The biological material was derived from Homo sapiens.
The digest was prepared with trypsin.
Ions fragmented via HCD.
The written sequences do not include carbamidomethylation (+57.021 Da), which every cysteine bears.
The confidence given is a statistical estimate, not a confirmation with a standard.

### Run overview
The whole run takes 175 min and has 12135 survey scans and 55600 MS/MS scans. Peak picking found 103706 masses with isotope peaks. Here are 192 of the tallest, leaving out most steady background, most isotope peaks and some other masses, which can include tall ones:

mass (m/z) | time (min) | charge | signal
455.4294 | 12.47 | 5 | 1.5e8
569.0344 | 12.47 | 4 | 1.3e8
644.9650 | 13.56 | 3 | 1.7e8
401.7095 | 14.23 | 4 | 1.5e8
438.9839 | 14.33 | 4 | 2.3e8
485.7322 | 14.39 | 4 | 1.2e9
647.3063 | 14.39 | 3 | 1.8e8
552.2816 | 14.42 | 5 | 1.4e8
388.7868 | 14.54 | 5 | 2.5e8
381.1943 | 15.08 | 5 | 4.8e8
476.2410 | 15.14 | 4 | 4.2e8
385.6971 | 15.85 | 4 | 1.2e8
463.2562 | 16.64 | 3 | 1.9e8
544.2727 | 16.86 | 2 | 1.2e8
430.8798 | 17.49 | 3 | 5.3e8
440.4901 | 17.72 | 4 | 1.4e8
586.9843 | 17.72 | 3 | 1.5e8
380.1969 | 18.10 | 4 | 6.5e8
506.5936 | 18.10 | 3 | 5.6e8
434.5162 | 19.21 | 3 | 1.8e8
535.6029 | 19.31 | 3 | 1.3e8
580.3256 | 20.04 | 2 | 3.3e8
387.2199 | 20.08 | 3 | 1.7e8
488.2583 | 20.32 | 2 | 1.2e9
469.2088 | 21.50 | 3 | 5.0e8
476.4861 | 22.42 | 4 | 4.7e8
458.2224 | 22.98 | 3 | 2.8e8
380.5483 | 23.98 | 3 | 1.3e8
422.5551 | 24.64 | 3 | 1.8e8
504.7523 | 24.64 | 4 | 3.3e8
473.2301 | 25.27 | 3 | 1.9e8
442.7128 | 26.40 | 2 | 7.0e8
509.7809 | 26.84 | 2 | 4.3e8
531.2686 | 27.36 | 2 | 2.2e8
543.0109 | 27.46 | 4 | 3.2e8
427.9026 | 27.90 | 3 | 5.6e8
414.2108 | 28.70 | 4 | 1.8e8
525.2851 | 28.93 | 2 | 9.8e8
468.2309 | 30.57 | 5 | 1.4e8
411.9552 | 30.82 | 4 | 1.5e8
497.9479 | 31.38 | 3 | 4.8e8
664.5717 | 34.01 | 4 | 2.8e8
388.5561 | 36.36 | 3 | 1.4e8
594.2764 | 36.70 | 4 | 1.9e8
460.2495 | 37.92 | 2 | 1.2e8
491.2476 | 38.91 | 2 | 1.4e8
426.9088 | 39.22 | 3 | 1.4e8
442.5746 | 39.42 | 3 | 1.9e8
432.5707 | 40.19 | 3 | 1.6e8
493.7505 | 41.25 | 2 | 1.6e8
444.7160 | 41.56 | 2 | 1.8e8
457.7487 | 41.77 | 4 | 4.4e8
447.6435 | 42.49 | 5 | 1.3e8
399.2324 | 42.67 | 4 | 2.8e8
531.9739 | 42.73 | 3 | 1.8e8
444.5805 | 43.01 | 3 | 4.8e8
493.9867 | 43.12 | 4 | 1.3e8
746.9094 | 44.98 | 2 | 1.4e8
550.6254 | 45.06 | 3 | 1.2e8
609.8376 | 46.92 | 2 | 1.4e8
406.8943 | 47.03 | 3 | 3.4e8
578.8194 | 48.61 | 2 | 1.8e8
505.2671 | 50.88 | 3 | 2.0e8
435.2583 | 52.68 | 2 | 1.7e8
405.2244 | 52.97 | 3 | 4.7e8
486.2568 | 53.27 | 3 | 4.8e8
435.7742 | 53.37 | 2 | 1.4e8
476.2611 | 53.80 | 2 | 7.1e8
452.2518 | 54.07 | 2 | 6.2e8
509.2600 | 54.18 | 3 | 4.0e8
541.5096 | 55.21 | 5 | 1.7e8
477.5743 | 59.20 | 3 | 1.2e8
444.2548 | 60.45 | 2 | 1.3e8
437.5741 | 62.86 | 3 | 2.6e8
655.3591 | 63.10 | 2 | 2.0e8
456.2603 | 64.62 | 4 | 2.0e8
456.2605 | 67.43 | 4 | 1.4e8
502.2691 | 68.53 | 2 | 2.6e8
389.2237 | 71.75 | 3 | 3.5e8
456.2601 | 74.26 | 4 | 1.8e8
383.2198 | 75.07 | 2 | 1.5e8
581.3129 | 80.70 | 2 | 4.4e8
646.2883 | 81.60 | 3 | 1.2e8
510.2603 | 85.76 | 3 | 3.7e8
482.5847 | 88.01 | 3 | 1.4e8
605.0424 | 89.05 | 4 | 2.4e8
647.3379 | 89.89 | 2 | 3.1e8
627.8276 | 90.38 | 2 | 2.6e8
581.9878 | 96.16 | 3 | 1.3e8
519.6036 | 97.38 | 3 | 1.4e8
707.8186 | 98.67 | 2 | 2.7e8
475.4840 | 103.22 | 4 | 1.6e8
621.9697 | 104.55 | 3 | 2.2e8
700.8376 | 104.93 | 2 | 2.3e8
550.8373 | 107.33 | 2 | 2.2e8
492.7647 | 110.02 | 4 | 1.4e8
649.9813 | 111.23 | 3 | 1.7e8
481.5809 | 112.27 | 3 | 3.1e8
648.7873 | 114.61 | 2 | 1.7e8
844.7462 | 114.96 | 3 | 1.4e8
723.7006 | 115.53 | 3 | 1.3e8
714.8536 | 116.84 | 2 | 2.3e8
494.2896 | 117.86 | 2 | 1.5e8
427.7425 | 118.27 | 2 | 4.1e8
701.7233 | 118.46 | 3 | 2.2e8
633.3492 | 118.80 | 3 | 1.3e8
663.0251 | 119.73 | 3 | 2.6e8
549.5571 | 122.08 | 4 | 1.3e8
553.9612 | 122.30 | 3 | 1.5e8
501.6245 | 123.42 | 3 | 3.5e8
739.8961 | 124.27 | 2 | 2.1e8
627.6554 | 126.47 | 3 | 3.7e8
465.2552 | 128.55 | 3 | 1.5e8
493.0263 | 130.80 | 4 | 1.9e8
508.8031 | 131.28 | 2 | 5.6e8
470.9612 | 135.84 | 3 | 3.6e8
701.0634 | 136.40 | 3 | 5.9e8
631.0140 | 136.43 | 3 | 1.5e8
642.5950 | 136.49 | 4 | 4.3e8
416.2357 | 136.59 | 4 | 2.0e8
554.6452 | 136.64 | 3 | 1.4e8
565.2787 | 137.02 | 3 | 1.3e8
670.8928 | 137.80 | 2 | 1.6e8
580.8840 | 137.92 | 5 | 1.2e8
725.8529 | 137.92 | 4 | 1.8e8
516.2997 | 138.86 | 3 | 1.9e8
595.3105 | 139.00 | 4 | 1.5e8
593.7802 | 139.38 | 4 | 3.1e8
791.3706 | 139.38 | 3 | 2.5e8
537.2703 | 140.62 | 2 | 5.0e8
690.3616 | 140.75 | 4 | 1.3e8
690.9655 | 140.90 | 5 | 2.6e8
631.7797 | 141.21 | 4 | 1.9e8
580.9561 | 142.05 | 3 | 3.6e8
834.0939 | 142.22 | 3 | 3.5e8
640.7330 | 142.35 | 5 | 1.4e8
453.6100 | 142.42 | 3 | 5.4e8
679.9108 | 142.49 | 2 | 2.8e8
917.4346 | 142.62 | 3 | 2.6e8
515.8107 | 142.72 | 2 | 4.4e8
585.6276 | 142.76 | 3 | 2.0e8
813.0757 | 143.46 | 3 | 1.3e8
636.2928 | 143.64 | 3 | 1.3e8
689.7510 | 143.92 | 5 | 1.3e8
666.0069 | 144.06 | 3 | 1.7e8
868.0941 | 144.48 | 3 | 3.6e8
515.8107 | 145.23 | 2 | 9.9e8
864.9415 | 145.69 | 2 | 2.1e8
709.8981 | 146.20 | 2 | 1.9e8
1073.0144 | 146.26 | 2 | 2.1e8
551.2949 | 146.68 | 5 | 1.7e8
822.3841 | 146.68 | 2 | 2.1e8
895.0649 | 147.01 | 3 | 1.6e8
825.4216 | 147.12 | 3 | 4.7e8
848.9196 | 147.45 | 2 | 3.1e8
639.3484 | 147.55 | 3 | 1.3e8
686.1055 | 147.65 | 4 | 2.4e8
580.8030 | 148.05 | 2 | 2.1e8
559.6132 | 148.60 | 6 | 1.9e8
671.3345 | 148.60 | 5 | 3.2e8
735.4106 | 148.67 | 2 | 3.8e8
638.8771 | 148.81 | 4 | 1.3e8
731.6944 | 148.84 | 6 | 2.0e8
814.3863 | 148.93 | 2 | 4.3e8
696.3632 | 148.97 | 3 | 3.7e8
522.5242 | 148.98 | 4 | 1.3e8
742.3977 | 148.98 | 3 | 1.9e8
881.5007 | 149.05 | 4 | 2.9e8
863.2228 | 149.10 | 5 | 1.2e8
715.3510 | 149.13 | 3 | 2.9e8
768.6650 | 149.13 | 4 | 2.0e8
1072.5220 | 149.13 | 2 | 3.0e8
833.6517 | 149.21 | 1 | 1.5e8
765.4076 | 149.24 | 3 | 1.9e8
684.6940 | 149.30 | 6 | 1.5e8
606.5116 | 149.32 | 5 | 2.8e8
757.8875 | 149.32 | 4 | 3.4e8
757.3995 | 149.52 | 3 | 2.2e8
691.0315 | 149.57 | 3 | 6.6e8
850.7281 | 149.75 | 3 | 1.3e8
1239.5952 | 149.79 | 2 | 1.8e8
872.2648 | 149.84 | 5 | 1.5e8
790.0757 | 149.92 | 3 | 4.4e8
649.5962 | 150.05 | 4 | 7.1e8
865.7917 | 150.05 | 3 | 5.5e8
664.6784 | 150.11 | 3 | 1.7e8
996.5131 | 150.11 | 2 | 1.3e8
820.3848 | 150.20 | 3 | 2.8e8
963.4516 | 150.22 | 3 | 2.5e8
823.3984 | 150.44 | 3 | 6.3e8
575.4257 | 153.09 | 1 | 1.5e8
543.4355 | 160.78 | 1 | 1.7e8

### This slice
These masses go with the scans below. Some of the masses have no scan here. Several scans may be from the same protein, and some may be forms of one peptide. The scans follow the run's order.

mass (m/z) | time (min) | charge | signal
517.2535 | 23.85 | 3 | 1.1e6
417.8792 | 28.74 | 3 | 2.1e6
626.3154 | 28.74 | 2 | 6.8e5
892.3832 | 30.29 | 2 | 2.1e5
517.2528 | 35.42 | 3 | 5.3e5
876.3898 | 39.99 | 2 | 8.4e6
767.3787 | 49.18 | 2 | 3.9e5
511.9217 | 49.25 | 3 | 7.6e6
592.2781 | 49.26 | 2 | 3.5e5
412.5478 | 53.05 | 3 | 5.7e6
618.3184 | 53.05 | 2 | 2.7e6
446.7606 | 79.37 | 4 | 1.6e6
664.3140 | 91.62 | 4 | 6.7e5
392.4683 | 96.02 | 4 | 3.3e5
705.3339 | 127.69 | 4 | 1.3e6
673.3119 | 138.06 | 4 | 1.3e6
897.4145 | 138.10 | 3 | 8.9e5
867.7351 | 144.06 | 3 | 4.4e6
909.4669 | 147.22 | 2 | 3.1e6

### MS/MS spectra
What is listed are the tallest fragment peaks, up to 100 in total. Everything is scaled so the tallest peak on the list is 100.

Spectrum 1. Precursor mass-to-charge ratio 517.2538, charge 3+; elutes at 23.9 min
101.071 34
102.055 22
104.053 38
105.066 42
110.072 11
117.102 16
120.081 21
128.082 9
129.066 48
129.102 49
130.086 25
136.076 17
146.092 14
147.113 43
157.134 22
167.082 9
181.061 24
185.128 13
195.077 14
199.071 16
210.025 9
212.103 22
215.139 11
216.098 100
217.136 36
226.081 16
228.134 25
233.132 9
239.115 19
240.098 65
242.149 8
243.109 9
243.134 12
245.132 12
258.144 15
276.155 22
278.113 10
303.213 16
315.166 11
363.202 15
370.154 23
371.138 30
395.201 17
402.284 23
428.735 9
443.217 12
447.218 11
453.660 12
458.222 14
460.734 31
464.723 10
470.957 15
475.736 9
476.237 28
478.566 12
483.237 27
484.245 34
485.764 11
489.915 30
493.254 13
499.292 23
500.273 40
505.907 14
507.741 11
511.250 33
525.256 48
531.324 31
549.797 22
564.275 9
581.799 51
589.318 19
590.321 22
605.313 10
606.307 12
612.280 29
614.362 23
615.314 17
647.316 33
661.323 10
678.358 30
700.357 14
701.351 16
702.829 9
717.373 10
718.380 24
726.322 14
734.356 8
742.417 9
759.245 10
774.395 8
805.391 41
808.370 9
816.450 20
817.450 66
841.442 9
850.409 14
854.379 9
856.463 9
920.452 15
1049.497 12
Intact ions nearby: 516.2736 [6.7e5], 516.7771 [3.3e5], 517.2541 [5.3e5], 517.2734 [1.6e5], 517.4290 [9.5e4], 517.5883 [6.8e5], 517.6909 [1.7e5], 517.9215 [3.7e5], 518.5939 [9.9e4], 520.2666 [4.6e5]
Peak identities:
* 101.071 = a1
* 102.055 = imm E
* 104.053 = imm M
* 129.102 = y1-H2O
* 130.086 = y1-NH3
* 147.113 = y1
* 239.115 = b2-H2O
* 240.098 = b2-NH3
* 303.213 = y2
* 370.154 = b3-H2O
* 371.138 = b3-NH3
* 395.201 = y6-NH3++
* 402.284 = y3
* 428.735 = y7-CH4SO++
* 460.734 = y7++
* 483.237 = b4-H2O
* 493.254 = y8-CH4SO++
* 511.250 = precursor-H2O+++
* 525.256 = y8++
* 531.324 = y4
* 549.797 = y9-CH4SO++
* 581.799 = y9++
* 612.280 = b5-H2O
* 614.362 = y5-CH4SO
* 615.314 = y10-CH4SO++
* 647.316 = y10++
* 661.323 = y5-NH3
* 678.358 = y5
* 702.829 = y11-NH3++
* 726.322 = b6-H2O
* 742.417 = y6-CH4SO
* 854.379 = b7-H2O
* 856.463 = y7-CH4SO
* 920.452 = y7
* 1049.497 = y8
Likeliest peptide: QQMLENQM[Oxidation]EVRK
Confidence: 99%
Likely interfering peptide: SQVQIAEEK, 2+, precursor 516.27. Ions: b2 216.098, y2 276.155, b3 315.166, y4 476.237, y5 589.318, y6 717.373, y7 816.450

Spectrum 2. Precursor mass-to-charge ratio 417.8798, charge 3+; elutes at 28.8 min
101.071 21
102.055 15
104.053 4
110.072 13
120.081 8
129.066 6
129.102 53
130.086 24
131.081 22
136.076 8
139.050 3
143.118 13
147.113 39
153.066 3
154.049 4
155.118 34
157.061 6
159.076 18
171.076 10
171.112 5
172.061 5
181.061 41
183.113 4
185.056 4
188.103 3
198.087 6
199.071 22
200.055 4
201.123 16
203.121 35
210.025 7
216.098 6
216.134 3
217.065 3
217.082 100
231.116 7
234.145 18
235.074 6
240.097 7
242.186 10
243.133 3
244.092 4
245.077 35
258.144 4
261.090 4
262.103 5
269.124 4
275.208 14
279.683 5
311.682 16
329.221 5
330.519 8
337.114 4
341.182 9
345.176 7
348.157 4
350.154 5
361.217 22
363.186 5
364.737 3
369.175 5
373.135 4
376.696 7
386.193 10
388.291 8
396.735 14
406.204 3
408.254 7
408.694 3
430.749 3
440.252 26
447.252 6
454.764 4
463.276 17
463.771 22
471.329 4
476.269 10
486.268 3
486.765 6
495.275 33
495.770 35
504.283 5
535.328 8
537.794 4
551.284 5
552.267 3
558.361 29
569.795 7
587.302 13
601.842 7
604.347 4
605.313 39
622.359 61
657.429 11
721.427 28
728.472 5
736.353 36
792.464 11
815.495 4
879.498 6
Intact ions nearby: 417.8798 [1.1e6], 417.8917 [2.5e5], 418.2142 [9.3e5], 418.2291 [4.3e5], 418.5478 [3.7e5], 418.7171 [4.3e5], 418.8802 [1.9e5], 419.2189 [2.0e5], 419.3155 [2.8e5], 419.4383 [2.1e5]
Peak identities:
* 101.071 = imm Q
* 102.055 = imm E
* 104.053 = imm M
* 129.102 = y1-H2O
* 130.086 = y1-NH3
* 147.113 = y1
* 217.082 = a2
* 245.077 = b2
* 258.144 = int(SAV)
* 275.208 = y2
* 279.683 = y5-CH4SO++
* 311.682 = y5++
* 329.221 = y6-CH4SO++
* 345.176 = int(SAVS)
* 348.157 = int(SM[Oxidation]L)
* 361.217 = y6++
* 364.737 = y7-CH4SO++
* 373.135 = b3
* 388.291 = y3
* 396.735 = y7++
* 408.254 = y8-CH4SO++
* 440.252 = y8++
* 471.329 = y4-CH4SO
* 495.275 = y9-H2O++
* 495.770 = y9-NH3++
* 504.283 = y9++
* 535.328 = y4
* 558.361 = y5-CH4SO
* 604.347 = y5-H2O
* 622.359 = y5
* 657.429 = y6-CH4SO
* 721.427 = y6
* 792.464 = y7
* 815.495 = y8-CH4SO
* 879.498 = y8
Likeliest peptide: DEQSAVSM[Oxidation]LKK
Confidence: 99%

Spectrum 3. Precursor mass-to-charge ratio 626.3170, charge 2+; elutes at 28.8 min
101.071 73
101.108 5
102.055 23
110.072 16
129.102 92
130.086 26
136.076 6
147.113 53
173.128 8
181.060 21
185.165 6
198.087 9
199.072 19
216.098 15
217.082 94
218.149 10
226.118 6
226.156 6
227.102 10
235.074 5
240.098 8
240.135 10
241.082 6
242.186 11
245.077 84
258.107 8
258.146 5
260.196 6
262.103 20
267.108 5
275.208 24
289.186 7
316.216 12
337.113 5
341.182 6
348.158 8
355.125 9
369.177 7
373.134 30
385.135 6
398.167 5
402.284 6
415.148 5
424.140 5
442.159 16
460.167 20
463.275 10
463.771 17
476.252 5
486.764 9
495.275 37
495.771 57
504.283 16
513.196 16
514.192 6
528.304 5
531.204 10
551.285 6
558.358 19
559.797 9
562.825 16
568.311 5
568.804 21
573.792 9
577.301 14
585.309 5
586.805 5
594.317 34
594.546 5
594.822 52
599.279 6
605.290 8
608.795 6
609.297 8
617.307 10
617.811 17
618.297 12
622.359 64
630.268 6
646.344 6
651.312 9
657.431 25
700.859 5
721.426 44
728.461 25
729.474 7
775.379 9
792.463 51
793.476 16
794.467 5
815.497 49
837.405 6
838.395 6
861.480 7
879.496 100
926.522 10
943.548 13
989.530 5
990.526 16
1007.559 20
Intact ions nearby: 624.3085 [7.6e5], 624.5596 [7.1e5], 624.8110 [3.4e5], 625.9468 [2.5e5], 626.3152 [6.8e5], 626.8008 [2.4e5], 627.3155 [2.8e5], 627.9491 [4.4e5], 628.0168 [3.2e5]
Same neutral mass as scan 2, in a different charge state and at about the same time. Shared peaks include that scan's b3, y1, y2, y5, y6, y7, y8 and y9++.
Peak identities:
* 101.071 = imm Q
* 101.108 = imm K
* 102.055 = imm E
* 129.102 = y1-H2O
* 130.086 = y1-NH3
* 147.113 = y1
* 198.087 = int(QS-H2O)
* 216.098 = int(QS)
* 217.082 = a2
* 235.074 = int(SM[Oxidation])
* 240.098 = int(EQ-H2O)
* 240.135 = int(SAV-H2O)
* 242.186 = int(LK)
* 245.077 = b2
* 258.107 = int(EQ)
* 258.146 = int(SAV)
* 275.208 = y2
* 348.158 = int(SM[Oxidation]L)
* 355.125 = b3-H2O
* 373.134 = b3
* 442.159 = b4-H2O
* 460.167 = b4
* 476.252 = int(SM[Oxidation]LK)
* 495.275 = y9-H2O++
* 495.771 = y9-NH3++
* 504.283 = y9++
* 513.196 = b5-H2O
* 531.204 = b5
* 558.358 = y5-CH4SO
* 559.797 = y10-H2O++
* 568.804 = y10++
* 594.317 = precursor-CH4SO++
* 617.307 = precursor-H2O++
* 622.359 = y5
* 630.268 = b6
* 657.431 = y6-CH4SO
* 721.426 = y6
* 728.461 = y7-CH4SO
* 792.463 = y7
* 815.497 = y8-CH4SO
* 861.480 = y8-H2O
* 879.496 = y8
* 990.526 = y9-NH3
* 1007.559 = y9
Likeliest peptide: DEQSAVSM[Oxidation]LKK
Confidence: 99%

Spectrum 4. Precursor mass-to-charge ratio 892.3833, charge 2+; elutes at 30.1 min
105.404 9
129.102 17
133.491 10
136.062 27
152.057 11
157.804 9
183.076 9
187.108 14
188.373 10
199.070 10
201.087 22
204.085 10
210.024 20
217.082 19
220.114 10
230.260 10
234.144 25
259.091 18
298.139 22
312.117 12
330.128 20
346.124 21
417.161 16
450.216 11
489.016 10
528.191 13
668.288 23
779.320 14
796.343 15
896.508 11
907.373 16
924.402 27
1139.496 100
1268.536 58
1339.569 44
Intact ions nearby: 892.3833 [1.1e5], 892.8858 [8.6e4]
Peak identities:
* 129.102 = y1-H2O
* 183.076 = int(EA-H2O)
* 187.108 = b2
* 199.070 = int(SE-H2O)
* 201.087 = int(EA)
* 217.082 = int(SE)
* 234.144 = y2
* 259.091 = int(EE)
* 298.139 = b3-H2O
* 312.117 = int(EEA-H2O)
* 330.128 = int(EEA)
* 346.124 = int(SEE)
* 417.161 = int(SEEA)
* 450.216 = y4
* 668.288 = y5
* 779.320 = y6-NH3
* 796.343 = y6
* 907.373 = y7-NH3
* 924.402 = y7
* 1139.496 = y9
* 1268.536 = y10
* 1339.569 = y11
Likeliest peptide: VSEEAESQQQW[Dioxidation]DTSK
Confidence: 90%

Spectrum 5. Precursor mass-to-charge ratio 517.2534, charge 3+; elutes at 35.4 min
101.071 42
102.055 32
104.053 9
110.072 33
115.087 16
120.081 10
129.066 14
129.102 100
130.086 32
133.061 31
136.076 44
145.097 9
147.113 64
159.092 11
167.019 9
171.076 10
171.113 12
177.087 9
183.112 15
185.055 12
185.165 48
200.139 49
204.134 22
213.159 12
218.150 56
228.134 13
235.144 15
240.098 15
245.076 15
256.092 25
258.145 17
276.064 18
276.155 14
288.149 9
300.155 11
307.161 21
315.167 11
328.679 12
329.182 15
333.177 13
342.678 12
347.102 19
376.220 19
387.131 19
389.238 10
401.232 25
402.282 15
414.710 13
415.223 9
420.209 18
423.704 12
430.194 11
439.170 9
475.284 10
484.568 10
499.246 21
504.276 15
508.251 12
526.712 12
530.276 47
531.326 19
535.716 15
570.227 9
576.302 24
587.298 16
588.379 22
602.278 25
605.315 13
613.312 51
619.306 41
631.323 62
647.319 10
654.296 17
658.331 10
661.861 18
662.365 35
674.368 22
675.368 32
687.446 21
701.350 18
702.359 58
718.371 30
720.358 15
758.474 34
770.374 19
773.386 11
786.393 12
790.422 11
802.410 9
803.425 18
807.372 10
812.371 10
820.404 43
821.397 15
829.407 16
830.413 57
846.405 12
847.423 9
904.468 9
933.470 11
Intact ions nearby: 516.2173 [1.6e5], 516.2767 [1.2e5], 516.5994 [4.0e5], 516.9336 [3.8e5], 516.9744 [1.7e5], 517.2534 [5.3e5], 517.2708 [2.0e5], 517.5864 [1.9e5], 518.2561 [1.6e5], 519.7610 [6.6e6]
Same precursor as scan 1, but 12 min later. A modification may sit on another residue here, which would move the fragments between the two sites. Shared peaks include scan 1's y1, y3, y4 and y10++.
Peak identities:
* 101.071 = a1
* 102.055 = imm E
* 104.053 = imm M
* 129.102 = y1-H2O
* 130.086 = y1-NH3
* 147.113 = y1
* 240.098 = b2-NH3
* 387.131 = b3-NH3
* 402.282 = y3
* 508.251 = y8-H2O++
* 531.326 = y4
* 647.319 = y10++
* 662.365 = y5
* 790.422 = y6
* 904.468 = y7
Likeliest peptide: QQM[Oxidation]LENQMEVRK
Confidence: 90%
Likely interfering peptide: ESGRSHWDDSTSDSELEK, 4+, precursor 516.97. Ions: y2 276.155, y3 389.238, y5 605.315, b6 654.296, y7 807.372

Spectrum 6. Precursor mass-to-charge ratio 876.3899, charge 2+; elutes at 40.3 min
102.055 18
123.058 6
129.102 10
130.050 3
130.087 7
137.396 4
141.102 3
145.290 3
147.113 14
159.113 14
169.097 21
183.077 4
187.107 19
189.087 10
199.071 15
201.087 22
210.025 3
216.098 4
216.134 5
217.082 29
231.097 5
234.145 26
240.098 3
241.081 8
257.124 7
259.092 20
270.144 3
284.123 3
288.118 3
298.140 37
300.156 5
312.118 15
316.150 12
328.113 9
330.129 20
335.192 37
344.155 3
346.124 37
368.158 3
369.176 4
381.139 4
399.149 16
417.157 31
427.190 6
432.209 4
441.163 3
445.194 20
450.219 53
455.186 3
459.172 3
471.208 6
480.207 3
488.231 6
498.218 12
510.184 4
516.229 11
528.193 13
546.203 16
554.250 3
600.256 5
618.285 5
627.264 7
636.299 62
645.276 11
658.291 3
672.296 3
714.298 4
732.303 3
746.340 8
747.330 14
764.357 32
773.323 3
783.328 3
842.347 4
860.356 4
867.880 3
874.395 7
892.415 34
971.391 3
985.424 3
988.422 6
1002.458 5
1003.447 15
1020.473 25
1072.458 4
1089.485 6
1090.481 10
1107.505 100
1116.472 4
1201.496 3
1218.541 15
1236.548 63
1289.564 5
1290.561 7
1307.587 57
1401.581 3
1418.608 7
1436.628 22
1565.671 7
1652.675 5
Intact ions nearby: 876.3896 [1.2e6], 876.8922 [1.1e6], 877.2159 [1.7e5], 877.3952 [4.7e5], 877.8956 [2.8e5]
Compared with scan 4, this peptide measures about 31.99 Da lighter. Shared peaks include that scan's b2, y2 and y4. Moved by the same mass: that scan's y5 to 636.299, y6 to 764.357, y7 to 892.415, y9 to 1107.505, y10 to 1236.548.
Peak identities:
* 102.055 = imm E
* 129.102 = y1-H2O
* 130.087 = y1-NH3
* 147.113 = y1
* 159.113 = a2
* 169.097 = b2-H2O
* 183.077 = int(EA-H2O)
* 187.107 = b2
* 189.087 = int(TS)
* 199.071 = int(SE-H2O)
* 201.087 = int(EA)
* 216.098 = int(SQ)
* 216.134 = y2-H2O
* 217.082 = int(SE)
* 231.097 = int(EE-CO)
* 234.145 = y2
* 241.081 = int(EE-H2O)
* 257.124 = int(QQ)
* 259.092 = int(EE)
* 288.118 = int(AES)
* 298.140 = b3-H2O
* 312.118 = int(EEA-H2O)
* 316.150 = b3
* 328.113 = int(SEE-H2O)
* 330.129 = int(EEA)
* 335.192 = y3
* 344.155 = int(SQQ)
* 346.124 = int(SEE)
* 432.209 = y4-H2O
* 445.194 = b4
* 450.219 = y4
* 459.172 = int(EEAE)
* 488.231 = a5
* 498.218 = b5-H2O
* 516.229 = b5
* 618.285 = y5-H2O
* 627.264 = b6-H2O
* 636.299 = y5
* 645.276 = b6
* 714.298 = b7-H2O
* 732.303 = b7
* 746.340 = y6-H2O
* 747.330 = y6-NH3
* 764.357 = y6
* 842.347 = b8-H2O
* 860.356 = b8
* 867.880 = precursor-NH3++
* 892.415 = y7
* 971.391 = b9-NH3
* 988.422 = b9
* 1002.458 = y8-H2O
* 1003.447 = y8-NH3
* 1020.473 = y8
* 1089.485 = y9-H2O
* 1090.481 = y9-NH3
* 1107.505 = y9
* 1116.472 = b10
* 1218.541 = y10-H2O
* 1236.548 = y10
* 1289.564 = y11-H2O
* 1290.561 = y11-NH3
* 1307.587 = y11
* 1418.608 = y12-H2O
* 1436.628 = y12
* 1565.671 = y13
Likeliest peptide: VSEEAESQQQWDTSK
Confidence: 99%

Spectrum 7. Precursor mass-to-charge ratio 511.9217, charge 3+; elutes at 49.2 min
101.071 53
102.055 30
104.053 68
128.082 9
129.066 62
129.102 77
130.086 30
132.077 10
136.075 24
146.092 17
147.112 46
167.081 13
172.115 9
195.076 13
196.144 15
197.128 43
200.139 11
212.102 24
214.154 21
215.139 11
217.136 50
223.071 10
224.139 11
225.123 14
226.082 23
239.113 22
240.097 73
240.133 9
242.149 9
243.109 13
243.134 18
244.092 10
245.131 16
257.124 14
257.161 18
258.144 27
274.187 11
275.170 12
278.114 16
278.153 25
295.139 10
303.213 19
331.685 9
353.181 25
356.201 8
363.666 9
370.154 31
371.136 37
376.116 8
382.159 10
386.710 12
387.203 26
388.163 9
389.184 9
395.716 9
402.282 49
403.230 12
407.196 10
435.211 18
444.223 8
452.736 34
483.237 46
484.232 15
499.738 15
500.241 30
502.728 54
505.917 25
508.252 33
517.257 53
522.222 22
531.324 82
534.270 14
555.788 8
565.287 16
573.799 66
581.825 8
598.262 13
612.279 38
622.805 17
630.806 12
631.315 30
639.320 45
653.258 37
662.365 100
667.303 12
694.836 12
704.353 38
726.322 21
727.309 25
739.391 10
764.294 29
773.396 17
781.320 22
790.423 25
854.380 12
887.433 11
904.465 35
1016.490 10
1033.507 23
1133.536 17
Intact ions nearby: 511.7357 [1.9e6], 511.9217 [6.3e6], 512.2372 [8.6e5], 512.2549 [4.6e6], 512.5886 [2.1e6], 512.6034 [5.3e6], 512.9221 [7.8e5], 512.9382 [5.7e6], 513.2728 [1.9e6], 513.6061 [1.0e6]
Relative to scan 5, this peptide measures about 16.00 Da lighter. Recurring here: that scan's y1, y3, y4, y5, y6 and y7. Moved by the same mass, divided by the ion's charge: that scan's y10++ to 639.320.
Peak identities:
* 101.071 = a1
* 102.055 = imm E
* 104.053 = imm M
* 129.102 = y1-H2O
* 130.086 = y1-NH3
* 147.112 = y1
* 215.139 = int(LE-CO)
* 217.136 = int(ML-CO)
* 225.123 = int(LE-H2O)
* 226.082 = int(EN-H2O)
* 239.113 = b2-H2O
* 240.097 = b2-NH3
* 243.109 = int(NQ)
* 243.134 = int(LE)
* 244.092 = int(EN)
* 245.131 = int(ML)
* 257.124 = b2
* 257.161 = y4-H2O++
* 303.213 = y2
* 331.685 = y5++
* 370.154 = b3-H2O
* 371.136 = b3-NH3
* 386.710 = y6-H2O++
* 387.203 = y6-NH3++
* 388.163 = b3
* 395.716 = y6++
* 402.282 = y3
* 444.223 = y7-NH3++
* 452.736 = y7++
* 483.237 = b4-H2O
* 505.917 = precursor-H2O+++
* 508.252 = y8-H2O++
* 517.257 = y8++
* 531.324 = y4
* 565.287 = y9-NH3++
* 573.799 = y9++
* 612.279 = b5-H2O
* 630.806 = y10-NH3++
* 639.320 = y10++
* 662.365 = y5
* 694.836 = y11-NH3++
* 726.322 = b6-H2O
* 727.309 = b6-NH3
* 773.396 = y6-NH3
* 790.423 = y6
* 854.380 = b7-H2O
* 887.433 = y7-NH3
* 904.465 = y7
* 1016.490 = y8-NH3
* 1033.507 = y8
Likeliest peptide: QQMLENQMEVRK
Confidence: 99%
Likely interfering peptide: QLQMDEMK, 2+, precursor 511.74. Ions: b2 242.149, y2 278.153, y3 407.196, y4 522.222, y5 653.258, y6 781.320

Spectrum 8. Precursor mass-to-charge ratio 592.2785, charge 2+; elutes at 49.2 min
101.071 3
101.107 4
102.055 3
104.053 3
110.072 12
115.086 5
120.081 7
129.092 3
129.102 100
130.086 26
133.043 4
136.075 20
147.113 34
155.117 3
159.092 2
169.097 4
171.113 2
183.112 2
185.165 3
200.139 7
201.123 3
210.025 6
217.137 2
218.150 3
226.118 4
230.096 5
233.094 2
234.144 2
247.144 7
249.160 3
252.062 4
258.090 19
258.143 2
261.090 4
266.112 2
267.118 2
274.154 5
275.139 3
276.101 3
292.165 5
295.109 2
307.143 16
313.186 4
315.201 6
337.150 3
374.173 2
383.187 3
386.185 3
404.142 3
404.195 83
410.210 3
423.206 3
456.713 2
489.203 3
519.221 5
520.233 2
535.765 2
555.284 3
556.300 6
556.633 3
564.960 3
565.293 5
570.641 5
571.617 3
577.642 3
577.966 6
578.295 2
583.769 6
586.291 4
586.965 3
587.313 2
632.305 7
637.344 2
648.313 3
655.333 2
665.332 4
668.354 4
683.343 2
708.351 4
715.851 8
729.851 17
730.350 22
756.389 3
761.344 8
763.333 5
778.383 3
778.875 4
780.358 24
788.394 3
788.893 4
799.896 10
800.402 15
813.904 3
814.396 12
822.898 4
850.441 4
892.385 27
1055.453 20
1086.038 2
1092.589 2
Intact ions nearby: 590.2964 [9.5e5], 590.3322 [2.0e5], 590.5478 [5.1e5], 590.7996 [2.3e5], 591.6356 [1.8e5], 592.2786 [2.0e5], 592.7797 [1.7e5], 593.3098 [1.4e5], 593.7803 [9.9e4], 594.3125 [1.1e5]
Peak identities:
* 101.107 = a1
* 102.055 = imm E
* 104.053 = imm M
* 129.102 = y1-H2O
* 130.086 = y1-NH3
* 133.043 = imm C(cam)
* 136.075 = imm Y
* 147.113 = y1
* 230.096 = int(PC-CO)
* 233.094 = int(ME-CO)
* 258.090 = int(PC)
* 261.090 = int(ME)
* 267.118 = int(YM-CO)
* 274.154 = b2-H2O
* 275.139 = b2-NH3
* 292.165 = b2
* 295.109 = int(YM)
* 307.143 = y2
* 374.173 = int(MEL)
* 386.185 = y3-H2O
* 404.195 = y3
* 423.206 = b3
* 489.203 = int(MELD)
* 519.221 = y4
* 583.769 = precursor-NH3++
* 632.305 = y5
* 665.332 = b5
* 761.344 = y6
* 763.333 = b6-NH3
* 780.358 = b6
* 892.385 = y7
* 1055.453 = y8
Likeliest peptide: KYMELDPCK
Confidence: 99%

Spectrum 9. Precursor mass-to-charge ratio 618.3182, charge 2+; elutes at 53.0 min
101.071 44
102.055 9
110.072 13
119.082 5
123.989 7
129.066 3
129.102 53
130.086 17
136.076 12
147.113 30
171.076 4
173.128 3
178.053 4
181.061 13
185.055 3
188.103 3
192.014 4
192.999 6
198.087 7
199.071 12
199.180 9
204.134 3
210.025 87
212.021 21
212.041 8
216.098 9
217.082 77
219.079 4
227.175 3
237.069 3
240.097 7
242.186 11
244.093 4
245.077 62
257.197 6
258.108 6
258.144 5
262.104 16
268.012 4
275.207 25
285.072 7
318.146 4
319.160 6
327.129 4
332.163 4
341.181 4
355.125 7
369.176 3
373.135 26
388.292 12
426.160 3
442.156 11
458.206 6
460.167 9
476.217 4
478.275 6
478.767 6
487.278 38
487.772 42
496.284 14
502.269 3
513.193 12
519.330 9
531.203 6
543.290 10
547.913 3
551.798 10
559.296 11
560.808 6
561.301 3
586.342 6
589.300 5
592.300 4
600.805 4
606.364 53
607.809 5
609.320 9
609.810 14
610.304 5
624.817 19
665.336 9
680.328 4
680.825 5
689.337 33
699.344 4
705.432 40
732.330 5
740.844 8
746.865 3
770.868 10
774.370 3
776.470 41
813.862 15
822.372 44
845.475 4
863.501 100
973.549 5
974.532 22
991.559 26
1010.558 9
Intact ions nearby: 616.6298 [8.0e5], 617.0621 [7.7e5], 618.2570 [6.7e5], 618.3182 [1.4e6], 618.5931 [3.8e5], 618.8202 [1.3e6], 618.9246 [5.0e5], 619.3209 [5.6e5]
Against scan 2, this peptide measures about 16.00 Da lighter. Shared peaks include that scan's b2, b3, y1, y2 and y3. Moved by the same mass: that scan's y4 to 519.330, y5 to 606.364, y6 to 705.432, y7 to 776.470, y8 to 863.501.
Peak identities:
* 101.071 = imm Q
* 102.055 = imm E
* 129.102 = y1-H2O
* 130.086 = y1-NH3
* 147.113 = y1
* 188.103 = int(QS-CO)
* 198.087 = int(QS-H2O)
* 216.098 = int(QS)
* 217.082 = a2
* 219.079 = int(SM)
* 240.097 = int(EQ-H2O)
* 242.186 = int(LK)
* 245.077 = b2
* 257.197 = y2-H2O
* 258.108 = int(EQ)
* 258.144 = int(SAV)
* 275.207 = y2
* 318.146 = int(VSM)
* 332.163 = int(SML)
* 355.125 = b3-H2O
* 373.135 = b3
* 388.292 = y3
* 442.156 = b4-H2O
* 460.167 = b4
* 487.278 = y9-H2O++
* 487.772 = y9-NH3++
* 496.284 = y9++
* 513.193 = b5-H2O
* 519.330 = y4
* 531.203 = b5
* 551.798 = y10-H2O++
* 560.808 = y10++
* 606.364 = y5
* 609.810 = precursor-NH3++
* 705.432 = y6
* 776.470 = y7
* 863.501 = y8
* 973.549 = y9-H2O
* 974.532 = y9-NH3
* 991.559 = y9
Likeliest peptide: DEQSAVSMLKK
Confidence: 99%

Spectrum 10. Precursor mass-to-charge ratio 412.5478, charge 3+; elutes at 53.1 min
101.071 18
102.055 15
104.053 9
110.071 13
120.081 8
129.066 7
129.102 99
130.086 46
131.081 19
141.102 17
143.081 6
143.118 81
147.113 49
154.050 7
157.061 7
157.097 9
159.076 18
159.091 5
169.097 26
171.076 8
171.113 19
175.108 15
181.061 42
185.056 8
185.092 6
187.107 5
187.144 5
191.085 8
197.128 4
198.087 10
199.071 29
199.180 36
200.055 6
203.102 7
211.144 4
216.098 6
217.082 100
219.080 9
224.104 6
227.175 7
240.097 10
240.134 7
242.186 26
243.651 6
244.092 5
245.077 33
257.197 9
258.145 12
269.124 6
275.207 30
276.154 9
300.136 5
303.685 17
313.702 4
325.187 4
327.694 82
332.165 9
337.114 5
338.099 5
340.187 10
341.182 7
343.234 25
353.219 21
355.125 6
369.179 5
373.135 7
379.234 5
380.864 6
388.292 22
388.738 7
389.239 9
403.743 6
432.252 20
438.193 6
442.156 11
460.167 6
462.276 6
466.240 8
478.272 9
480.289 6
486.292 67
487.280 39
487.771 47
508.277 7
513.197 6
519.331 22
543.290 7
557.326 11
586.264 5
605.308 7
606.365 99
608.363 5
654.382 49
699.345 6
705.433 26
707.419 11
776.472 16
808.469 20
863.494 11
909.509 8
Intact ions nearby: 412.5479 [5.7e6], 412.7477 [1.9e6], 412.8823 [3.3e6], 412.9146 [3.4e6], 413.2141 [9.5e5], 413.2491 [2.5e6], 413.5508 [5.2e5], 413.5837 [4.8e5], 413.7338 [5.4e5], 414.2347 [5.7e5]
The same neutral mass as scan 9, in a different charge state and at about the same time. Recurring here: that scan's y1, y2, y3, y4, y5, y6, y7 and y8.
Peak identities:
* 101.071 = imm Q
* 102.055 = imm E
* 104.053 = imm M
* 129.102 = y1-H2O
* 130.086 = y1-NH3
* 147.113 = y1
* 217.082 = a2
* 240.134 = int(SAV-H2O)
* 245.077 = b2
* 257.197 = y2-H2O
* 258.145 = int(SAV)
* 275.207 = y2
* 303.685 = y5++
* 332.165 = int(SML)
* 353.219 = y6++
* 355.125 = b3-H2O
* 373.135 = b3
* 388.292 = y3
* 388.738 = y7++
* 432.252 = y8++
* 442.156 = b4-H2O
* 460.167 = b4
* 487.280 = y9-H2O++
* 487.771 = y9-NH3++
* 513.197 = b5-H2O
* 519.331 = y4
* 606.365 = y5
* 705.433 = y6
* 776.472 = y7
* 863.494 = y8
Likeliest peptide: DEQSAVSMLKK
Confidence: 99%

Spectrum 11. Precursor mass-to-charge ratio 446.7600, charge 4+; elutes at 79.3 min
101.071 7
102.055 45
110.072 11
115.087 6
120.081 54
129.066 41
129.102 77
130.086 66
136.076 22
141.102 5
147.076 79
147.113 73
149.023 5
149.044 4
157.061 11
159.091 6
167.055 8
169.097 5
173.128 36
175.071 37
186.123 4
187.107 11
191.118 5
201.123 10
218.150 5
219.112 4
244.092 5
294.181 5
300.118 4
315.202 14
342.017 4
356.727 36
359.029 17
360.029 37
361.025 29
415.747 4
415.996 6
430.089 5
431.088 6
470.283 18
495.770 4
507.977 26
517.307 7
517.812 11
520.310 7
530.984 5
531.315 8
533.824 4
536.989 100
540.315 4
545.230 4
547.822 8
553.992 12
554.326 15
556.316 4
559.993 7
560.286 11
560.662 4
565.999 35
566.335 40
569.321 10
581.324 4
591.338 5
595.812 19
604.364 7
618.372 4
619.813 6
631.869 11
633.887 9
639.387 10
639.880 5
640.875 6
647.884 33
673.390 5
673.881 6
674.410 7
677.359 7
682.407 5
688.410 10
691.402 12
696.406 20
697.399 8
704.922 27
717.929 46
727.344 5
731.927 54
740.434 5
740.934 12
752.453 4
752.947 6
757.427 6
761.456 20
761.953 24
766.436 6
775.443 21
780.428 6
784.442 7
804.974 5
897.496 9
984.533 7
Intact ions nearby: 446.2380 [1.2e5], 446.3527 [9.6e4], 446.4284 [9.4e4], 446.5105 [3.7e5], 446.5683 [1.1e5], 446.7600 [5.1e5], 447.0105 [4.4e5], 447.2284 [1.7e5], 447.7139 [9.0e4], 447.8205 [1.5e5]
Peak identities:
* 102.055 = imm E
* 129.102 = y1-H2O
* 130.086 = y1-NH3
* 147.076 = a2
* 147.113 = y1
* 157.061 = b2-H2O
* 175.071 = b2
* 201.123 = y2-NH3
* 218.150 = y2
* 244.092 = b3-H2O
* 315.202 = y3
* 356.727 = y7++
* 470.283 = y13+++
* 507.977 = y14+++
* 520.310 = y10++
* 536.989 = y15+++
* 565.999 = y16+++
* 566.335 = y16+++ M+1
* 639.387 = y12-NH3++
* 696.406 = y13-NH3++
* 704.922 = y13++
* 752.453 = y14-H2O++
* 752.947 = y14-NH3++
* 761.456 = y14++
* 761.953 = y14++ M+1
* 804.974 = y15++
Likeliest peptide: SSSLNVRVVEGRALPAK as its M+1 isotope
Confidence: 99%

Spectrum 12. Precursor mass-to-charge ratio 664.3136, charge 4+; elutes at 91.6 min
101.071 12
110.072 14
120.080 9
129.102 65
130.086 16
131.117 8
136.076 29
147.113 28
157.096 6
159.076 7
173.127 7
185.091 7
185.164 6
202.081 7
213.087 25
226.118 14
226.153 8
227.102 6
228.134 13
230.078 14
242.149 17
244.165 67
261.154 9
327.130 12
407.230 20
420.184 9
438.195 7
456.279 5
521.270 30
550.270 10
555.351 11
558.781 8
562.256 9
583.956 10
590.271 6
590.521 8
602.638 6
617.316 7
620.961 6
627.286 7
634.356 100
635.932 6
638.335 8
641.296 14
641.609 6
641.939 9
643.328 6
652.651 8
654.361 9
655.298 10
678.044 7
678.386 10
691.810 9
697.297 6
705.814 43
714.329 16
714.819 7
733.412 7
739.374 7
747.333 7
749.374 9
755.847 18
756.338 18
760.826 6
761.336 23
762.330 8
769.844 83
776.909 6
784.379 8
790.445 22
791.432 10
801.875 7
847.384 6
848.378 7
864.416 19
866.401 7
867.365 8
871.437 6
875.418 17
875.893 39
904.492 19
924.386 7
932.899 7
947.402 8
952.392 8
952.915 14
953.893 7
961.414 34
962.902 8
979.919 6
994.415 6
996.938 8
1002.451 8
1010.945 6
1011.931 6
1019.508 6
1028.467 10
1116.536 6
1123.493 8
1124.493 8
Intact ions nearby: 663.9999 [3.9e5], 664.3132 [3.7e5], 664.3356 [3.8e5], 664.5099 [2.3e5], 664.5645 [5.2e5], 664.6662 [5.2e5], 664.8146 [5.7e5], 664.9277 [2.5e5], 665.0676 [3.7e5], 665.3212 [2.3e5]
Peak identities:
* 101.071 = imm Q
* 129.102 = y1-H2O
* 130.086 = y1-NH3
* 136.076 = imm Y
* 147.113 = y1
* 157.096 = int(GV)
* 185.091 = int(PD-CO)
* 202.081 = a2
* 213.087 = int(PD)
* 226.118 = int(QP)
* 226.153 = y2-H2O
* 228.134 = int(LN)
* 230.078 = b2
* 244.165 = y2
* 327.130 = int(PDN)
* 407.230 = y3
* 521.270 = y4
* 550.270 = y10-NH3++
* 558.781 = y10++
* 634.356 = y5
* 641.296 = b10++
* 697.297 = b11-NH3++
* 705.814 = b11++
* 733.412 = y6
* 760.826 = b12-H2O++
* 761.336 = b12-NH3++
* 769.844 = b12++
* 790.445 = y7
* 867.365 = b14-NH3++
* 875.893 = b14++
* 904.492 = y8
* 924.386 = b15-NH3++
* 932.899 = b15++
* 952.915 = b16-NH3++
* 961.414 = b16++
* 1002.451 = b17-NH3++
* 1010.945 = b17++
* 1019.508 = y9
* 1124.493 = b19++
Likeliest peptide: NDVCRPGRYYEQPDNGVLNYPK
Confidence: 99%

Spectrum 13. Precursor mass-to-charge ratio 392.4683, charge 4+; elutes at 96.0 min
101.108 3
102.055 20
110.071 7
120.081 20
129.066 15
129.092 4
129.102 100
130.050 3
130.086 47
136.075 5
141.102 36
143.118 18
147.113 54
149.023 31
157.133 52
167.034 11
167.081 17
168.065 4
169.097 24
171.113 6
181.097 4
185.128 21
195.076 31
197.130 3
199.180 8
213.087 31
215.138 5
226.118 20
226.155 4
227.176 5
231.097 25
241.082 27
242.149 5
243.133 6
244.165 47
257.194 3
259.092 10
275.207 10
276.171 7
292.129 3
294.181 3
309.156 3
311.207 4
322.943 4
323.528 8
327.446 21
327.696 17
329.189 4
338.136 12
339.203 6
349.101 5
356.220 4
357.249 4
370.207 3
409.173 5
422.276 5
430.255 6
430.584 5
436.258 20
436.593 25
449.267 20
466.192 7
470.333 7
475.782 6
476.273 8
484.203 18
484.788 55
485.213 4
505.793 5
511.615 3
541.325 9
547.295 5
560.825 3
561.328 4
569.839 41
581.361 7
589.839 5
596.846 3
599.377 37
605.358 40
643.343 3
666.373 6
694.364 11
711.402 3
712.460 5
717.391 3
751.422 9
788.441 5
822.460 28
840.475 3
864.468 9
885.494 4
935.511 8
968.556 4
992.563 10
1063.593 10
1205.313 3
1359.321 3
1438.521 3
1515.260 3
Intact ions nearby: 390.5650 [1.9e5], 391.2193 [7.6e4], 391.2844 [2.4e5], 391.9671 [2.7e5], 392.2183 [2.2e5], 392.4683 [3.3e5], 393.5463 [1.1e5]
Peak identities:
* 101.108 = imm K
* 102.055 = a1
* 120.081 = imm F
* 129.102 = y1-H2O
* 130.086 = y1-NH3
* 147.113 = y1
* 226.118 = int(PAG)
* 231.097 = a2
* 241.082 = b2-H2O
* 242.149 = int(AGL)
* 257.194 = y2-H2O
* 259.092 = b2
* 275.207 = y2
* 323.528 = y8+++
* 327.446 = y12++++
* 327.696 = y12++++ M+1
* 338.136 = b3-H2O
* 339.203 = int(PAGL)
* 409.173 = b4-H2O
* 422.276 = y3
* 436.258 = y12+++
* 436.593 = y12+++ M+1
* 449.267 = y7++
* 466.192 = b5-H2O
* 475.782 = y8-H2O++
* 476.273 = y8-NH3++
* 484.203 = b5
* 484.788 = y8++
* 541.325 = y9++
* 561.328 = y10-NH3++
* 569.839 = y10++
* 596.846 = y11-NH3++
* 605.358 = y11++
Likeliest peptide: EEPAGLATRFAFKK as its M+2 isotope
Confidence: 99%

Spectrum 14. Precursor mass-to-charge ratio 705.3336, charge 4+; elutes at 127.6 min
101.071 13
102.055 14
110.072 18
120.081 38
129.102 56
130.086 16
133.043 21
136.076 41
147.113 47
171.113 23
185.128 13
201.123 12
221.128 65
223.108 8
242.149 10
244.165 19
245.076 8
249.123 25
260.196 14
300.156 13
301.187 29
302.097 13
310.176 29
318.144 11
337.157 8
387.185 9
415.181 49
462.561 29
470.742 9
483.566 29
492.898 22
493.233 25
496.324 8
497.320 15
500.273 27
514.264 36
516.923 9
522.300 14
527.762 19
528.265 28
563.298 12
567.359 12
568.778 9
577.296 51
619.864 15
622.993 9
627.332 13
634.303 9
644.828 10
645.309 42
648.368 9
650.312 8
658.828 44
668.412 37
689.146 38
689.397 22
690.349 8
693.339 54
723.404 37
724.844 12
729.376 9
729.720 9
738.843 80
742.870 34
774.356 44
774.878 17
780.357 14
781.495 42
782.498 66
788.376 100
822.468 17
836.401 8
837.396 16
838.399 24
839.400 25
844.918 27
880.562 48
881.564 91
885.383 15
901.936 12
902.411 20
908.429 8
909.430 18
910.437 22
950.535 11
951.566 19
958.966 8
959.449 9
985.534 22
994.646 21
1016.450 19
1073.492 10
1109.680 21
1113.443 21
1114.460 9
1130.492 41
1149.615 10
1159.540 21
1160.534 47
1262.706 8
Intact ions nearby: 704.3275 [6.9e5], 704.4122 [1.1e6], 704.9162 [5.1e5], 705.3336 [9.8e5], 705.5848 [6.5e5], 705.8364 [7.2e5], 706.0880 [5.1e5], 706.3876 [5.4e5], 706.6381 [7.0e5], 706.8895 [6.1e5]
Peak identities:
* 101.071 = imm Q
* 102.055 = imm E
* 110.072 = imm H
* 120.081 = imm F
* 129.102 = y1-H2O
* 130.086 = y1-NH3
* 133.043 = imm C(cam)
* 136.076 = imm Y
* 147.113 = y1
* 249.123 = y4-NH3++
* 310.176 = y2
* 470.742 = b8++
* 492.898 = b12+++
* 493.233 = b12+++ M+1
* 514.264 = y4
* 527.762 = b9++
* 568.778 = b10-NH3++
* 577.296 = b10++
* 645.309 = y5
* 650.312 = b11-NH3++
* 658.828 = b11++
* 738.843 = b12++
* 788.376 = b13++
* 836.401 = b14-NH3++
* 844.918 = b14++
* 885.383 = y7-NH3
* 901.936 = b15++
* 902.411 = y7
* 958.966 = b16++
* 1016.450 = y8
* 1130.492 = y9
Likeliest peptide: KASSRSWHNVYCVINNQEMGFYK
Confidence: 99%
Likely interfering peptide: LALQYVPEPVPGK, 2+, precursor 705.90. Ions: b2 185.128, y3 301.187, y7 723.404, y8 822.468, y9 985.534

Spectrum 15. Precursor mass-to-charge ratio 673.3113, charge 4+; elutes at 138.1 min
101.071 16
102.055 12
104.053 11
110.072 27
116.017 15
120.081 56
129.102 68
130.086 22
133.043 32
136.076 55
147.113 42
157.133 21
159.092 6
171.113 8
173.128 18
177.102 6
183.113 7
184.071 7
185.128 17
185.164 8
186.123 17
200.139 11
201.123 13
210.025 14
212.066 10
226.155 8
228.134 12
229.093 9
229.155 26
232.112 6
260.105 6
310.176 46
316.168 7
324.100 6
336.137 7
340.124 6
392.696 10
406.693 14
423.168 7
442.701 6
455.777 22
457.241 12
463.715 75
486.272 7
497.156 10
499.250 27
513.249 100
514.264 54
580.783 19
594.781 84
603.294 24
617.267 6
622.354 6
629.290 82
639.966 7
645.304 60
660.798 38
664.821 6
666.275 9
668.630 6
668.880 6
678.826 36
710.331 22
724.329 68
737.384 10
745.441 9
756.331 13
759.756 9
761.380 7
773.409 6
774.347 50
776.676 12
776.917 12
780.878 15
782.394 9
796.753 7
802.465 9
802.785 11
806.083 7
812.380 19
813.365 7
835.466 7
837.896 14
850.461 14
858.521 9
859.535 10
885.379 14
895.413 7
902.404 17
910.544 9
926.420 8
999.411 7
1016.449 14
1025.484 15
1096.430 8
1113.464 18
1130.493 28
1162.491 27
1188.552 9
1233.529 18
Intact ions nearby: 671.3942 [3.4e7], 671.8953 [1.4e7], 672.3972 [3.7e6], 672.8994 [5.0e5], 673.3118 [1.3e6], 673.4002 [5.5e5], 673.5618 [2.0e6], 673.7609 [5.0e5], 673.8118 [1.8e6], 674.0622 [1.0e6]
Compared with scan 14, the neutral mass is about 128.09 Da lighter. The peaks in common include that scan's y1, y2, y4, y5, y7, y8 and y9. Shifted by that mass, divided by the ion's charge: that scan's b8++ to 406.693 (b7++ here), b9++ to 463.715 (b8++ here), b10++ to 513.249 (b9++ here), b11++ to 594.781 (b10++ here), b13++ to 724.329 (b12++ here).
Peak identities:
* 101.071 = imm Q
* 102.055 = imm E
* 104.053 = imm M
* 110.072 = imm H
* 120.081 = imm F
* 129.102 = y1-H2O
* 130.086 = y1-NH3
* 133.043 = imm C(cam)
* 136.076 = imm Y
* 147.113 = y1
* 159.092 = imm W
* 200.139 = int(IN-CO)
* 228.134 = int(IN)
* 229.093 = int(NN)
* 232.112 = int(CV-CO)
* 260.105 = int(CV)
* 310.176 = y2
* 324.100 = int(YC)
* 336.137 = int(MGF)
* 406.693 = b7++
* 423.168 = int(VYC)
* 442.701 = y7-H2O++
* 457.241 = y3
* 463.715 = b8++
* 513.249 = b9++
* 514.264 = y4
* 594.781 = b10++
* 645.304 = y5
* 666.275 = b11-NH3++
* 724.329 = b12++
* 756.331 = y6-H2O
* 774.347 = y6
* 780.878 = b13++
* 812.380 = b7
* 837.896 = b14++
* 885.379 = y7-NH3
* 902.404 = y7
* 926.420 = b8
* 1016.449 = y8
* 1025.484 = b9
* 1113.464 = y9-NH3
* 1130.493 = y9
* 1188.552 = b10
Likeliest peptide: ASSRSWHNVYCVINNQEMGFYK
Confidence: 99%

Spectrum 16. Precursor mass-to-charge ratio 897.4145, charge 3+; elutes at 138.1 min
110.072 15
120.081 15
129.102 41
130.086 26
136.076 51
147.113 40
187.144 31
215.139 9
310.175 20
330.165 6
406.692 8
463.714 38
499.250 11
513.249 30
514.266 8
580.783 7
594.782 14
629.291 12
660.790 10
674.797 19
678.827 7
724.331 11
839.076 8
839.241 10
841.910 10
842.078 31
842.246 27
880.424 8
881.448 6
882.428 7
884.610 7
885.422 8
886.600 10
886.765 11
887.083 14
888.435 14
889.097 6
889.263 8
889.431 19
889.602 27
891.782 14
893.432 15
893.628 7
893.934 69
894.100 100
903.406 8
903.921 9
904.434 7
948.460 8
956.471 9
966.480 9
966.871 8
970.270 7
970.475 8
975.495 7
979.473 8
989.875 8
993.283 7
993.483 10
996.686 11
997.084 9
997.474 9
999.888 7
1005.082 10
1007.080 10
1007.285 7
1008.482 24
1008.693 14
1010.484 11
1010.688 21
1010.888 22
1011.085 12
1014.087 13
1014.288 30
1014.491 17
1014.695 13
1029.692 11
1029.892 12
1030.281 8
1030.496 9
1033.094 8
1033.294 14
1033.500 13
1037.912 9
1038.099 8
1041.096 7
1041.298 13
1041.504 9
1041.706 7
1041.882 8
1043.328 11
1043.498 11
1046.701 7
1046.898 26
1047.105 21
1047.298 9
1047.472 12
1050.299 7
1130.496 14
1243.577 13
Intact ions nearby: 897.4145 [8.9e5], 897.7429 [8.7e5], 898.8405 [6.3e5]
The same neutral mass as scan 15, at another charge and at about the same time. Shared peaks include that scan's b8++, b9++, b10++, b12++, y1, y2, y4 and y9.
Peak identities:
* 110.072 = imm H
* 120.081 = imm F
* 129.102 = y1-H2O
* 130.086 = y1-NH3
* 136.076 = imm Y
* 147.113 = y1
* 310.175 = y2
* 406.692 = b7++
* 463.714 = b8++
* 513.249 = b9++
* 514.266 = y4
* 594.782 = b10++
* 674.797 = b11++
* 724.331 = b12++
* 1130.496 = y9
* 1243.577 = y10
Likeliest peptide: ASSRSWHNVYCVINNQEMGFYK
Confidence: 90%

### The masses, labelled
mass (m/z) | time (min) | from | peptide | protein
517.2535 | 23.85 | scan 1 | QQMLENQM[Oxidation]EVRK | SPTBN1
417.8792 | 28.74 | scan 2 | DEQSAVSM[Oxidation]LKK | SPTBN1
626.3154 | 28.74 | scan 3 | DEQSAVSM[Oxidation]LKK | SPTBN1
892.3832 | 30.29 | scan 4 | VSEEAESQQQW[Dioxidation]DTSK | SPTBN1
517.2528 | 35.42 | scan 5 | QQM[Oxidation]LENQMEVRK | SPTBN1
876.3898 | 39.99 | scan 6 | VSEEAESQQQWDTSK | SPTBN1
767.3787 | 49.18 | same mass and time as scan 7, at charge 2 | QQMLENQMEVRK | SPTBN1
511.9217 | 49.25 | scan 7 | QQMLENQMEVRK | SPTBN1
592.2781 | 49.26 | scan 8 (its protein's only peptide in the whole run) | KYMELDPCK | RASAL1 (rests on one peptide)
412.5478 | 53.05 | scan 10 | DEQSAVSMLKK | SPTBN1
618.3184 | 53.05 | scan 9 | DEQSAVSMLKK | SPTBN1
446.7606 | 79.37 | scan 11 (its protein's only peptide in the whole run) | SSSLNVRVVEGRALPAK as its M+1 isotope | RASAL1 (rests on one peptide)
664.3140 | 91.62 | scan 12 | NDVCRPGRYYEQPDNGVLNYPK | ATP1B2
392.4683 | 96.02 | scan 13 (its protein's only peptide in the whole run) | EEPAGLATRFAFKK as its M+2 isotope | RASAL1 (rests on one peptide)
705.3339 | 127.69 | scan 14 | KASSRSWHNVYCVINNQEMGFYK | SPTBN1
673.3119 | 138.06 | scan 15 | ASSRSWHNVYCVINNQEMGFYK | SPTBN1
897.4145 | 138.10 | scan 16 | ASSRSWHNVYCVINNQEMGFYK | SPTBN1
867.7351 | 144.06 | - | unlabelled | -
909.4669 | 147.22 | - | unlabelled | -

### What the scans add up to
- Scans 1, 2, 3, 4, 5, 6, 7, 9, 10, 14, 15 and 16: 5 peptides of Spectrin beta chain, non-erythrocytic 1 (SPTBN1, Q01082). These scans cover residues 1422-1433, 1623-1633, 2109-2123 and 2216-2238 of its 2364 residues.
- Scans 8, 11 and 13: 3 peptides of RasGAP-activating-like protein 1 (RASAL1, O95294). These scans cover residues 4-20, 379-387 and 577-590 of its 804 residues.